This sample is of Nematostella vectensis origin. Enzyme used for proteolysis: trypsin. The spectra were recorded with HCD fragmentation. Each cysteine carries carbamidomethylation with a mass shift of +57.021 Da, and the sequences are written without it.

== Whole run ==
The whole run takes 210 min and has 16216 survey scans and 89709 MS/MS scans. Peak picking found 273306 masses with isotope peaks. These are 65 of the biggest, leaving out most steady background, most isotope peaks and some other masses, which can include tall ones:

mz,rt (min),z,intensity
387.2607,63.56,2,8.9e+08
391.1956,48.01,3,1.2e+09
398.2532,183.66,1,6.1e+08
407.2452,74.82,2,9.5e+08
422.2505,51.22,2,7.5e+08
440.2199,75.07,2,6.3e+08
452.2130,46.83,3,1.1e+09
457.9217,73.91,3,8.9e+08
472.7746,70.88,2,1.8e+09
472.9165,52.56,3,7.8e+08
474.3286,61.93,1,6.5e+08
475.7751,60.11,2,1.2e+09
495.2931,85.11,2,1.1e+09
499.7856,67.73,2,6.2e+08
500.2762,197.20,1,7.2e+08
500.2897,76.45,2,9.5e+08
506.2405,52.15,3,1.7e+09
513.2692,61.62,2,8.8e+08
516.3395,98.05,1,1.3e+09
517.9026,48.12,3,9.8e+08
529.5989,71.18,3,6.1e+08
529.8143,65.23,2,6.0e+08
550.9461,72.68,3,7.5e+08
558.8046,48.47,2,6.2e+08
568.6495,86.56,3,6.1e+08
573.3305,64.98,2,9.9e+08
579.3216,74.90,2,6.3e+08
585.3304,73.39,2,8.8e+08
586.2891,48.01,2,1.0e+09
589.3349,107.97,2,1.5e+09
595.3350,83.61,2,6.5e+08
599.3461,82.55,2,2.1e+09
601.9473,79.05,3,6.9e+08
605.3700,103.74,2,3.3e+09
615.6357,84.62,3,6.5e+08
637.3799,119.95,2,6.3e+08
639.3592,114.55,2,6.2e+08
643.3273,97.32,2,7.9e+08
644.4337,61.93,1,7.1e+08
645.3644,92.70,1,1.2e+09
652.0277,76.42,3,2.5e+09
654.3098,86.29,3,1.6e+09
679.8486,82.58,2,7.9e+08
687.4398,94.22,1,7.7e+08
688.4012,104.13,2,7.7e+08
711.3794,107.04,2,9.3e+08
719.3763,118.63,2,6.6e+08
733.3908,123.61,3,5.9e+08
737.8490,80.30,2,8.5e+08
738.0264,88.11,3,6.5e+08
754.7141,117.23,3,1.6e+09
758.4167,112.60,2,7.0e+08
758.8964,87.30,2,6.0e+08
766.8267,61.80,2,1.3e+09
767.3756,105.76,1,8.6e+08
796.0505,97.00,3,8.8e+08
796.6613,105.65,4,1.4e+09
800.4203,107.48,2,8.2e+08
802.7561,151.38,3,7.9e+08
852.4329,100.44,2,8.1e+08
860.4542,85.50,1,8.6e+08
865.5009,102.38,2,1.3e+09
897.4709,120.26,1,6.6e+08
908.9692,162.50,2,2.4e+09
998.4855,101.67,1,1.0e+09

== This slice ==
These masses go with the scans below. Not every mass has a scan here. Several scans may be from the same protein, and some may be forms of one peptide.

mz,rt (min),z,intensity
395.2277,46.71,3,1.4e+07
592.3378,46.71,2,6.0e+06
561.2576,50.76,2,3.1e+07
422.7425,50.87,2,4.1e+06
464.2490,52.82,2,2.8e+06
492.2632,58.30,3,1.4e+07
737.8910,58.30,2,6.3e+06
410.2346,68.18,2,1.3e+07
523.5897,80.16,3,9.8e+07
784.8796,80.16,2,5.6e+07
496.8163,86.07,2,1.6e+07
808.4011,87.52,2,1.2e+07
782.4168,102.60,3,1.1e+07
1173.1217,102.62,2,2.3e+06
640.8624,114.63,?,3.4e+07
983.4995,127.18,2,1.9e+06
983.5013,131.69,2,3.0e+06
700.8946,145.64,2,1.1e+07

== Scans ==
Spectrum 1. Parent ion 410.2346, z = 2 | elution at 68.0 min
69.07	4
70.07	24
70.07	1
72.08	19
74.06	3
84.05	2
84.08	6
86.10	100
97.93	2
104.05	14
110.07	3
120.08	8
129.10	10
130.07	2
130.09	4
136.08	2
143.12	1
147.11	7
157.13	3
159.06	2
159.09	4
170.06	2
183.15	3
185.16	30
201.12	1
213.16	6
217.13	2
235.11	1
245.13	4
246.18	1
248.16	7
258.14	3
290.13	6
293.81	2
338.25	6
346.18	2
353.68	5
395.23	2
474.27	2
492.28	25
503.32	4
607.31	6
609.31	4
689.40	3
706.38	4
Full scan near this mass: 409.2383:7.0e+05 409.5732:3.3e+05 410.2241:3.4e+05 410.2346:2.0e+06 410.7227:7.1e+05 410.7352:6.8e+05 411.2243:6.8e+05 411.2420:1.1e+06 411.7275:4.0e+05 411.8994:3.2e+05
Call: IVDPFTK (99%)
Marked peaks: {"y_1": 147.11, "y_2": 248.16, "y_3": 395.23, "y_4": 492.28, "y_5": 607.31, "y_6": 706.38, "b_2": 213.16, "y_1-H2O": 129.10, "y_1-NH3": 130.09, "y_4-H2O": 474.27, "a_2": 185.16, "int. PF-CO": 217.13, "int. PF": 245.13, "int. PFT": 346.18, "Imm-P": 70.07, "Imm-V": 72.08, "Imm-T": 74.06, "Imm-K-NH3": 84.08, "Imm-L/I": 86.10, "Imm-F": 120.08}

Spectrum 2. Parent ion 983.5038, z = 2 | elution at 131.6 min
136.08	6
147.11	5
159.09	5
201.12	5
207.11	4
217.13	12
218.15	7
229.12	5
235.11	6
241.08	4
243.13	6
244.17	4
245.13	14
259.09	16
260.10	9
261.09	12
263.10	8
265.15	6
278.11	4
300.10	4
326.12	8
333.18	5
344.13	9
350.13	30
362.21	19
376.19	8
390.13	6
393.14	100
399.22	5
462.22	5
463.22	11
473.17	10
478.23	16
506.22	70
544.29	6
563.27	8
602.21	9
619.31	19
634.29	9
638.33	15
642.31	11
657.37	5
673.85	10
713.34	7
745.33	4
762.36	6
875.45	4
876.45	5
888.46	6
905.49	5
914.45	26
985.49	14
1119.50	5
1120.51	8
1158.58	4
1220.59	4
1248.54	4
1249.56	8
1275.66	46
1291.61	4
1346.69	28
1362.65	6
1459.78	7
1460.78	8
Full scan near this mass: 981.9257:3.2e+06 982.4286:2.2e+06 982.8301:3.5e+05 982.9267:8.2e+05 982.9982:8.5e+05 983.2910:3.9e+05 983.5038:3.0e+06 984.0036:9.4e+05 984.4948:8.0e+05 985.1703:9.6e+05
Call: VFEVSLADLQNDEIAFR (60%); else another sequence or form (40%)
Marked peaks: {"y_10": 1220.59, "y_11": 1291.61, "b_3": 376.19, "y_9-H2O^2+": 544.29, "b_6-H2O": 657.37}

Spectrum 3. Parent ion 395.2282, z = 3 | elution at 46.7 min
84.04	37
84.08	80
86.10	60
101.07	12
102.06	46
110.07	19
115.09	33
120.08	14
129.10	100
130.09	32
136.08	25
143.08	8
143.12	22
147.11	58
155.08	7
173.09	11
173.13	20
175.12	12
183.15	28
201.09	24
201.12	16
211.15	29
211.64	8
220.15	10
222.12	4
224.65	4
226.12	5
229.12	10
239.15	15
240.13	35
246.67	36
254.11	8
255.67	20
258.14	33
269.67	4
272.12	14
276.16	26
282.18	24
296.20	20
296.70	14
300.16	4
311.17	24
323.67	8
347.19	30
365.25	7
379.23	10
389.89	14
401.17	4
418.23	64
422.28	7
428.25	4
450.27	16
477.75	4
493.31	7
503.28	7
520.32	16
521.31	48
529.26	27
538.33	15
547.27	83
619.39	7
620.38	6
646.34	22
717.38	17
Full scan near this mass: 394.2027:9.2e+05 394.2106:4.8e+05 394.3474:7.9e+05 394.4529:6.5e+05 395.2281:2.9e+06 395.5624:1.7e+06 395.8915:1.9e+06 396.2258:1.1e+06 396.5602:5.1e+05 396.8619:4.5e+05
Call: QKPIAVEAAEK (99%)
Marked peaks: {"y_1": 147.11, "y_2": 276.16, "y_3": 347.19, "y_4": 418.23, "y_5": 547.27, "y_6": 646.34, "y_6^2+": 323.67, "y_7": 717.38, "b_5": 538.33, "b_5^2+": 269.67, "y_1-H2O": 129.10, "y_1-NH3": 130.09, "y_2-H2O": 258.14, "y_5-H2O": 529.26, "b_2-H2O": 239.15, "b_2-NH3": 240.13, "b_2-H2O^2+": 120.08, "b_4-NH3": 450.27, "b_5-H2O": 520.32, "b_5-NH3": 521.31, "b_6-H2O": 619.39, "b_6-NH3": 620.38, "a_1": 101.07, "int. AA-CO": 115.09, "int. AA": 143.08, "int. EA-CO": 173.09, "int. EA": 201.09, "int. VE-CO": 201.12, "int. VE": 229.12, "int. EAA-H2O": 254.11, "int. EAA": 272.12, "int. PIA": 282.18, "int. AVE": 300.16, "int. EAAE": 401.17, "Imm-E-H2O": 84.04, "Imm-K-NH3": 84.08, "Imm-L/I": 86.10, "Imm-E": 102.06}

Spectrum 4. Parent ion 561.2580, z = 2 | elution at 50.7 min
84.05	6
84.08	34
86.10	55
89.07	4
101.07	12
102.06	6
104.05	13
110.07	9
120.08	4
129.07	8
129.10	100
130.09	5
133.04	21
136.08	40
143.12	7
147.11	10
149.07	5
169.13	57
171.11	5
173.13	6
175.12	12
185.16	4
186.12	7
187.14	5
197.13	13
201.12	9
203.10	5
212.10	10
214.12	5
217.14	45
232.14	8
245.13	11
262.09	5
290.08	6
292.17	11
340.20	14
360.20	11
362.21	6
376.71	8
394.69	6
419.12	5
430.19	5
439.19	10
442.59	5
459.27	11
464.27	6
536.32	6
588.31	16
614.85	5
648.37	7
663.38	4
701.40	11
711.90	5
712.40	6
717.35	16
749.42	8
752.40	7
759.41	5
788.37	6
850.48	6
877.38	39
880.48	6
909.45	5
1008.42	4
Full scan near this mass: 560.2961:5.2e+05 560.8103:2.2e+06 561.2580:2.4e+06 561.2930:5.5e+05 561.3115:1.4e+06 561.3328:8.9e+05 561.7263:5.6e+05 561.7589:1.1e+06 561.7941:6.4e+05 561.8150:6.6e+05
Call: LMCEEVQGR (99%)
Marked peaks: {"y_1": 175.12, "y_2": 232.14, "y_3": 360.20, "y_4": 459.27, "y_5": 588.31, "y_6": 717.35, "y_7": 877.38, "y_7^2+": 439.19, "y_8": 1008.42, "b_2": 245.13, "y_7-H2O^2+": 430.19, "a_2": 217.14, "int. CEE": 419.12, "Imm-E-H2O": 84.05, "Imm-L/I": 86.10, "Imm-Q": 101.07, "Imm-E": 102.06, "Imm-M": 104.05, "Imm-C(cam)": 133.04}

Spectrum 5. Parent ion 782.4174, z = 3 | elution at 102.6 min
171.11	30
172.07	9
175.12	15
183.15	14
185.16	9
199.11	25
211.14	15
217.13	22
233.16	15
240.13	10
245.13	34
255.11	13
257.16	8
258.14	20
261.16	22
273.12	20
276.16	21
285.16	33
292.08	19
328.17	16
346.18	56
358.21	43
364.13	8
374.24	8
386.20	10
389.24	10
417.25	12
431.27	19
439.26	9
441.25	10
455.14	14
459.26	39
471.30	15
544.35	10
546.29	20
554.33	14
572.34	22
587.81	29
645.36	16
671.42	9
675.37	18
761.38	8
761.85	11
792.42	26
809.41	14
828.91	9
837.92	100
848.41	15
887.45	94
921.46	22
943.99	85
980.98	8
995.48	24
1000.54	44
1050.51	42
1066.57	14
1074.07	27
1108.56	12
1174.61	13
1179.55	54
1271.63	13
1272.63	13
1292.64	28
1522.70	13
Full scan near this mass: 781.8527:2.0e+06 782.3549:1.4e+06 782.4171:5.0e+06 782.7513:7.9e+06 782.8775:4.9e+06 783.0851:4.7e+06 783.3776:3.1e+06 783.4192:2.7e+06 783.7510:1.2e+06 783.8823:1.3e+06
Call: TPFLLVGTQVDLRDDQGTIEK (99%)
Marked peaks: {"y_2": 276.16, "y_3": 389.24, "y_6": 675.37, "y_10": 1174.61, "y_10^2+": 587.81, "y_14^2+": 809.41, "y_15^2+": 837.92, "y_16^2+": 887.45, "y_17^2+": 943.99, "y_18^2+": 1000.54, "y_19^2+": 1074.07, "b_2": 199.11, "b_3": 346.18, "b_4": 459.26, "b_5": 572.34, "b_6": 671.42, "y_2-H2O": 258.14, "y_11-H2O": 1271.63, "y_15-H2O^2+": 828.91, "b_3-H2O": 328.17, "b_4-H2O": 441.25, "b_5-H2O": 554.33, "a_2": 171.11, "a_4": 431.27, "a_5": 544.35, "int. PF-CO": 217.13, "int. FL-CO": 233.16, "int. PF": 245.13, "int. FL": 261.16, "int. PFL": 358.21, "int. FLL": 374.24, "int. VGTQ": 386.20, "int. PFLL": 471.30, "y_11-H2O M+1": 1272.63}

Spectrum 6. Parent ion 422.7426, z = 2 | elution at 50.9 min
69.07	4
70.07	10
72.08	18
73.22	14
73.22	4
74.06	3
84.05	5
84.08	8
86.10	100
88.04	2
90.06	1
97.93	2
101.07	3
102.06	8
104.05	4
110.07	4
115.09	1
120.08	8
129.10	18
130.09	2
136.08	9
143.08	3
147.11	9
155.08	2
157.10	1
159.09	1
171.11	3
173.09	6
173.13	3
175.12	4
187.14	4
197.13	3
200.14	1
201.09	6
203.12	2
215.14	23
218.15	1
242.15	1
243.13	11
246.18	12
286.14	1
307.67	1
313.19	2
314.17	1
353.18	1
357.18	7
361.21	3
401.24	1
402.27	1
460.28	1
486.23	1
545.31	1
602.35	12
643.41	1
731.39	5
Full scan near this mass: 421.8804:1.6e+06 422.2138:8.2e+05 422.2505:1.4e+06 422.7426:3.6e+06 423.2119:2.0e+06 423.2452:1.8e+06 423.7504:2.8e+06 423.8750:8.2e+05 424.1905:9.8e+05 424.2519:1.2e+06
Call: IEAAVDVK (99%)
Marked peaks: {"y_1": 147.11, "y_2": 246.18, "y_3": 361.21, "y_4": 460.28, "y_6": 602.35, "y_7": 731.39, "b_2": 243.13, "b_3": 314.17, "y_1-H2O": 129.10, "y_1-NH3": 130.09, "a_2": 215.14, "int. AA-CO": 115.09, "int. AA": 143.08, "int. AV": 171.11, "int. EA-CO": 173.09, "int. EA": 201.09, "int. AAV": 242.15, "int. AVD": 286.14, "int. AAVD": 357.18, "Imm-V": 72.08, "Imm-E-H2O": 84.05, "Imm-K-NH3": 84.08, "Imm-L/I": 86.10, "Imm-D": 88.04, "Imm-E": 102.06}

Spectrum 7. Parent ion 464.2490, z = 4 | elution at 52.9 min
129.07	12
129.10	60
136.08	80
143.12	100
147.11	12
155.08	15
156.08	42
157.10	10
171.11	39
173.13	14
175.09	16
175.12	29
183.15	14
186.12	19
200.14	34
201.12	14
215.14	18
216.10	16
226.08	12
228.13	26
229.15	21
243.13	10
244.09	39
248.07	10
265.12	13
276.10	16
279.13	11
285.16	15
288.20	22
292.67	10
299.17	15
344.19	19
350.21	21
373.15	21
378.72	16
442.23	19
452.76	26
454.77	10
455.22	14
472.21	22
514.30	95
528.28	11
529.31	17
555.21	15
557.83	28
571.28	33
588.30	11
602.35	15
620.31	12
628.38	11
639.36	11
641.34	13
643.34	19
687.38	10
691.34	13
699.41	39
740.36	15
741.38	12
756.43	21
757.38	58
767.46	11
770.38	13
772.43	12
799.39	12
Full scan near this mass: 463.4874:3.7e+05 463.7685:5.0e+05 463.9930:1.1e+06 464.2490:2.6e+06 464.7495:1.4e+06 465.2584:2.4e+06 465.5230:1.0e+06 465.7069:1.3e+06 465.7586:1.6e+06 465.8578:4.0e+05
Call: SCQSIYPLHDVHIRK with an M+1 precursor (50%); else another sequence or form (50%)
Marked peaks: {"y_1": 147.11, "y_6": 767.46, "y_7^2+": 452.76, "y_9^2+": 557.83, "y_10^2+": 639.36, "y_14^4+": 442.23, "b_2": 248.07, "y_1-H2O": 129.10, "y_3-NH3^2+": 200.14, "y_11-NH3^2+": 687.38, "Imm-Y": 136.08}

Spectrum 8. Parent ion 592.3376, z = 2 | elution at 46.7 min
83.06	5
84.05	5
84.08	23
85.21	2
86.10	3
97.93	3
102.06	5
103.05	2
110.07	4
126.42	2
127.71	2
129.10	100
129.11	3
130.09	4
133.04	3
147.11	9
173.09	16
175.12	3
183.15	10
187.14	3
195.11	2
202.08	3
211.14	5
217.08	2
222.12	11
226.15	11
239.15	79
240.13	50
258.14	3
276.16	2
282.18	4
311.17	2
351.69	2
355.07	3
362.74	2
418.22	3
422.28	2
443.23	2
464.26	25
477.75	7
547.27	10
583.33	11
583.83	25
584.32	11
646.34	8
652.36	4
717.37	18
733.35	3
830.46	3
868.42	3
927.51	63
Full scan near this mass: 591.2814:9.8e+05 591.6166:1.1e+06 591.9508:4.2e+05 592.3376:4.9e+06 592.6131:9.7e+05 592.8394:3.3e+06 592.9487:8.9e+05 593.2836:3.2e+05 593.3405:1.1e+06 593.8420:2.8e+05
The same neutral mass as scan 3, at another charge and at about the same time. Recurring here: that scan's y_1, y_2, y_4, y_5, y_6 and y_7.
Call: QKPIAVEAAEK (99%)
Marked peaks: {"y_1": 147.11, "y_2": 276.16, "y_4": 418.22, "y_5": 547.27, "y_6": 646.34, "y_7": 717.37, "y_8": 830.46, "y_9": 927.51, "y_9^2+": 464.26, "y_1-H2O": 129.10, "y_1-NH3": 130.09, "y_2-H2O": 258.14, "b_2-H2O": 239.15, "b_2-NH3": 240.13, "p-H2O^2+": 583.33, "p-NH3^2+": 583.83, "int. PI-CO": 183.15, "int. PI": 211.14, "int. KP": 226.15, "int. PIA": 282.18, "Imm-E-H2O": 84.05, "Imm-K-NH3": 84.08, "Imm-L/I": 86.10, "Imm-E": 102.06}

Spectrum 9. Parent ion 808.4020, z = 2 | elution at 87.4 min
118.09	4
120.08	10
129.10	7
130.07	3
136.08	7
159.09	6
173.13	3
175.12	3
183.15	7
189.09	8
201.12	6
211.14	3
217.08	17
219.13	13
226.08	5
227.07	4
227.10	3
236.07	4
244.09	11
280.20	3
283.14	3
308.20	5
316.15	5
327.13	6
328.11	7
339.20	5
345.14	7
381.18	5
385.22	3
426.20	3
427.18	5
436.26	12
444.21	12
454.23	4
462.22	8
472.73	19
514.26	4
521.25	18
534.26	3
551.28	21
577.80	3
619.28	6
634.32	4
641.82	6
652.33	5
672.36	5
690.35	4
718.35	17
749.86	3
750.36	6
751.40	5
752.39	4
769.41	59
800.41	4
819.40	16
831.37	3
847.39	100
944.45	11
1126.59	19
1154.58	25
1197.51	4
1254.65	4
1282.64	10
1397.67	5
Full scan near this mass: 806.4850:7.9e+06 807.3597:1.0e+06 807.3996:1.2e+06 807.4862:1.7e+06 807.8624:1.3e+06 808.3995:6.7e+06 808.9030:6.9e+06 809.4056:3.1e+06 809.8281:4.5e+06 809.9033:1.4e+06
Call: IDREGFEPPIQDTV (99%)
Marked peaks: {"y_1": 118.09, "y_2": 219.13, "y_4": 462.22, "y_6": 672.36, "y_7": 769.41, "b_3": 385.22, "b_4": 514.26, "b_6": 718.35, "b_7": 847.39, "b_8": 944.45, "b_8^2+": 472.73, "b_9^2+": 521.25, "b_10": 1154.58, "b_10^2+": 577.80, "b_11": 1282.64, "b_11^2+": 641.82, "b_12": 1397.67, "b_13^2+": 749.86, "y_3-H2O": 316.15, "y_4-H2O": 444.21, "y_7-H2O": 751.40, "a_2": 201.12, "a_6": 690.35, "a_7": 819.40, "a_10": 1126.59, "a_11": 1254.65, "int. PI-CO": 183.15, "int. DT-CO": 189.09, "int. PI": 211.14, "int. DT": 217.08, "int. EP": 227.10, "int. QD": 244.09, "int. PPI": 308.20, "int. QDT-H2O": 327.13, "int. PIQ": 339.20, "int. QDT": 345.14, "int. PPIQ": 436.26, "int. PIQD": 454.23, "int. PPIQD": 551.28, "Imm-F": 120.08}

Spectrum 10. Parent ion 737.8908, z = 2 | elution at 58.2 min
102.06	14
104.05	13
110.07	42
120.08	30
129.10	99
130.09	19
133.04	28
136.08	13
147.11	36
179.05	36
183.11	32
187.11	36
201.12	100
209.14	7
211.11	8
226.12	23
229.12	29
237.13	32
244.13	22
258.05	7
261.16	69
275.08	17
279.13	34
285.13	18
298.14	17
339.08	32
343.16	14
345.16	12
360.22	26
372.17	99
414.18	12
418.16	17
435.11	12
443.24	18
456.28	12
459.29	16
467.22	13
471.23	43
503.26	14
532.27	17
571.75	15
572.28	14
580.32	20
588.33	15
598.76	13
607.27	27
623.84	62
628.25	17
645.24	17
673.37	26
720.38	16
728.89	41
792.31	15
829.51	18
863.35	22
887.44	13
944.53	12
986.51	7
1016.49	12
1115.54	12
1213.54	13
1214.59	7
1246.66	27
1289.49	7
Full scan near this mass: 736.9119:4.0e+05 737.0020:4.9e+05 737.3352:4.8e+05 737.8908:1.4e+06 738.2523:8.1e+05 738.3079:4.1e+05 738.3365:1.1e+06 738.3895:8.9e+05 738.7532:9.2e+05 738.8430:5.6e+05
Call: EVSTNDLKEVVNK (99%)
Marked peaks: {"y_1": 147.11, "y_2": 261.16, "y_3": 360.22, "y_4": 459.29, "y_5": 588.33, "y_7": 829.51, "y_8": 944.53, "y_10^2+": 580.32, "y_11": 1246.66, "y_11^2+": 623.84, "y_12^2+": 673.37, "b_2": 229.12, "b_8": 887.44, "b_9": 1016.49, "b_10": 1115.54, "y_1-H2O": 129.10, "y_1-NH3": 130.09, "y_2-NH3": 244.13, "b_2-H2O": 211.11, "b_3-H2O": 298.14, "b_6-H2O": 628.25, "a_1": 102.06, "a_2": 201.12, "p-H2O^2+": 728.89, "int. NDL": 343.16, "int. STND": 418.16, "int. KEVV": 456.28}

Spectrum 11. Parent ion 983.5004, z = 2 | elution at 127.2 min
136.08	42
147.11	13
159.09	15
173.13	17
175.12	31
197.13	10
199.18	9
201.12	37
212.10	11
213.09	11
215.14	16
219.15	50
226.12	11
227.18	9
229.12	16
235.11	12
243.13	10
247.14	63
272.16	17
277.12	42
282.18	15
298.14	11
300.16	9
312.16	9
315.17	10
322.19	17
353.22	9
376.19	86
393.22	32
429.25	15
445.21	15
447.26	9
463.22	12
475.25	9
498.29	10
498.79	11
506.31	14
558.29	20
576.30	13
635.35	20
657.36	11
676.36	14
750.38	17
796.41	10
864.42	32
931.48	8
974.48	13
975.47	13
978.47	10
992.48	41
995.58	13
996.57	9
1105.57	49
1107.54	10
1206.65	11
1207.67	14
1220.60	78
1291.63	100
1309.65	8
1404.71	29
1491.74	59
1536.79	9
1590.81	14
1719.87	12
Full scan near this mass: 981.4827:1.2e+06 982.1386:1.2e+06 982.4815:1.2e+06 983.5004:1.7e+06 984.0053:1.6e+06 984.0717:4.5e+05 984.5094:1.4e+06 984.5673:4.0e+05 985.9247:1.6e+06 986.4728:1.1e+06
Call: VFEVSLADLQNDEIAFR (99%)
Marked peaks: {"y_1": 175.12, "y_2": 322.19, "y_3": 393.22, "y_4": 506.31, "y_5": 635.35, "y_6": 750.38, "y_7": 864.42, "y_8": 992.48, "y_9": 1105.57, "y_10": 1220.60, "y_11": 1291.63, "y_12": 1404.71, "y_13": 1491.74, "y_14": 1590.81, "y_15": 1719.87, "b_2": 247.14, "b_3": 376.19, "b_4": 475.25, "b_6-H2O": 657.36, "a_2": 219.15, "a_4": 447.26, "p-H2O^2+": 974.48, "int. SL-CO": 173.13, "int. SL": 201.12, "int. EI-CO": 215.14, "int. EV": 229.12, "int. EI": 243.13, "int. SLA": 272.16, "int. FE": 277.12, "int. LAD": 300.16, "int. FEVS": 463.22}

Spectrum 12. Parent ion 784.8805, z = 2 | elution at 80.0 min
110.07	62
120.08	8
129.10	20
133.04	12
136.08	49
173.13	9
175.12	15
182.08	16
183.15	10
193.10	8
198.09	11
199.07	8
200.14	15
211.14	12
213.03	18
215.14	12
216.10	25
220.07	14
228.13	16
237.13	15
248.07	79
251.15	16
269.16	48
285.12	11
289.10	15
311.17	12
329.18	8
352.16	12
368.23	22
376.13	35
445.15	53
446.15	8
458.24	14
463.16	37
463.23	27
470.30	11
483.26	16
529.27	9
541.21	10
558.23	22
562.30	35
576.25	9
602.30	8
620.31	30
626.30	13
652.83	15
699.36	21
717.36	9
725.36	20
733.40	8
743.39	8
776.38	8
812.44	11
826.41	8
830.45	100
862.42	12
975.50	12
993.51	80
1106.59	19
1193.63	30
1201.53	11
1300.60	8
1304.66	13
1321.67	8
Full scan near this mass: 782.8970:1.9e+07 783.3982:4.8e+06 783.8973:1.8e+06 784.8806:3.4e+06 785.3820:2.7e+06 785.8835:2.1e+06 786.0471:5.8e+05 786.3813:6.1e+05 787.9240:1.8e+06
Call: SCQSIYPLHDVHI (99%)
Marked peaks: {"y_2": 269.16, "y_3": 368.23, "y_4": 483.26, "y_5": 620.31, "y_6": 733.40, "y_7": 830.45, "y_8": 993.51, "y_9": 1106.59, "y_10": 1193.63, "b_2": 248.07, "b_3": 376.13, "b_4": 463.16, "b_5": 576.25, "b_10": 1201.53, "b_11": 1300.60, "y_2-H2O": 251.15, "y_5-H2O": 602.30, "y_7-H2O": 812.44, "y_8-H2O": 975.50, "y_11-NH3": 1304.66, "y_11-NH3^2+": 652.83, "b_4-H2O": 445.15, "b_5-H2O": 558.23, "a_2": 220.07, "int. PL-CO": 183.15, "int. QS-H2O": 198.09, "int. PL": 211.14, "int. QS": 216.10, "int. VH": 237.13, "int. CQ": 289.10, "int. QSI-H2O": 311.17, "int. QSI": 329.18, "int. HDV": 352.16, "int. PLHD": 463.23, "int. PLHDV": 562.30, "int. PLHDVH": 699.36, "Imm-H": 110.07, "Imm-C(cam)": 133.04, "Imm-Y": 136.08}

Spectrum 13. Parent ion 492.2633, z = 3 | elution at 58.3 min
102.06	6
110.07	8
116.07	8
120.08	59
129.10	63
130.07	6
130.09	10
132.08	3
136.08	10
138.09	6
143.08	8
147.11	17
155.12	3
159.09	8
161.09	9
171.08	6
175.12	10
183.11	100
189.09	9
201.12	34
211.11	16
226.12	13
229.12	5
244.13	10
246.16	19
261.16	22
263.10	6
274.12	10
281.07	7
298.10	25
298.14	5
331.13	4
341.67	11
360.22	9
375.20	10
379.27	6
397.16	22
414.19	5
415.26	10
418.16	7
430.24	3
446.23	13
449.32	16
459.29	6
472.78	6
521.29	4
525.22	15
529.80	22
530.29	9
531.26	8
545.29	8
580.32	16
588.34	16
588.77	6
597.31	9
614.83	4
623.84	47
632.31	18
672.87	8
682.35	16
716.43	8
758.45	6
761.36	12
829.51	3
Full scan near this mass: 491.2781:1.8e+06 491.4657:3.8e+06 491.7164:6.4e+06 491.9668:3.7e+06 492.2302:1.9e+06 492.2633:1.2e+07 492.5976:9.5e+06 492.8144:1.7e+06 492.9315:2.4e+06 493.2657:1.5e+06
Same neutral mass as scan 10, at another charge and at about the same time. Shared peaks include that scan's y_1, y_2, y_3, y_4, y_5, y_7, y_10^2+ and y_11^2+.
Call: EVSTNDLKEVVNK (99%)
Marked peaks: {"y_1": 147.11, "y_2": 261.16, "y_3": 360.22, "y_4": 459.29, "y_5": 588.34, "y_6": 716.43, "y_7": 829.51, "y_7^2+": 415.26, "y_8^2+": 472.78, "y_9^2+": 529.80, "y_10^2+": 580.32, "y_11^2+": 623.84, "b_2": 229.12, "y_1-H2O": 129.10, "y_1-NH3": 130.09, "y_2-NH3": 244.13, "y_11-H2O^2+": 614.83, "b_2-H2O": 211.11, "b_3-H2O": 298.14, "a_1": 102.06, "a_2": 201.12, "int. TND": 331.13, "int. STND": 418.16}

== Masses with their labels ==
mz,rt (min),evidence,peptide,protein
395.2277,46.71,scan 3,QKPIAVEAAEK,Uncharacterized protein (A7SFJ1)
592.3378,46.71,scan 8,QKPIAVEAAEK,Uncharacterized protein (A7SFJ1)
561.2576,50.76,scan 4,LMCEEVQGR,v1g242621
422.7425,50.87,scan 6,IEAAVDVK,v1g242621
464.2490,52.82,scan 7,SCQSIYPLHDVHIRK with an M+1 precursor (only a guess),"v1g242621, if the peptide is right"
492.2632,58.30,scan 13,EVSTNDLKEVVNK,v1g242621
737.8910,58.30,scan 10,EVSTNDLKEVVNK,v1g242621
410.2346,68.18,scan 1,IVDPFTK,v1g242621
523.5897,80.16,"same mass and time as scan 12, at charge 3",SCQSIYPLHDVHI,v1g242621
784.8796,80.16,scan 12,SCQSIYPLHDVHI,v1g242621
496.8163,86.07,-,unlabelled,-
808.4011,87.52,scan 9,IDREGFEPPIQDTV,v1g242621
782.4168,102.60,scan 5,TPFLLVGTQVDLRDDQGTIEK,Uncharacterized protein (A7SFJ1)
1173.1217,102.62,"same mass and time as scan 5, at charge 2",TPFLLVGTQVDLRDDQGTIEK,Uncharacterized protein (A7SFJ1)
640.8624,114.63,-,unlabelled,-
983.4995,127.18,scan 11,VFEVSLADLQNDEIAFR,v1g242621
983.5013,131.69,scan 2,VFEVSLADLQNDEIAFR (uncertain),"v1g242621, if the peptide is right"
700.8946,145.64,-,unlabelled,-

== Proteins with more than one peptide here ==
- Scans 1, 4, 6, 9, 10, 11, 12 and 13: 7 peptides of Small ribosomal subunit protein eS1 (v1g242621, A7S3J7). These scans cover residues 20-26, 65-81, 85-93, 120-127, 174-186, 199-211 and 250-263 of its 263 residues. Scans 2 and 7 may belong here too.
- Scans 3, 5 and 8: 2 peptides of Uncharacterized protein (NEMVEDRAFT_v1g189251, A7SFJ1). These scans cover residues 108-128 and 134-144 of its 191 residues.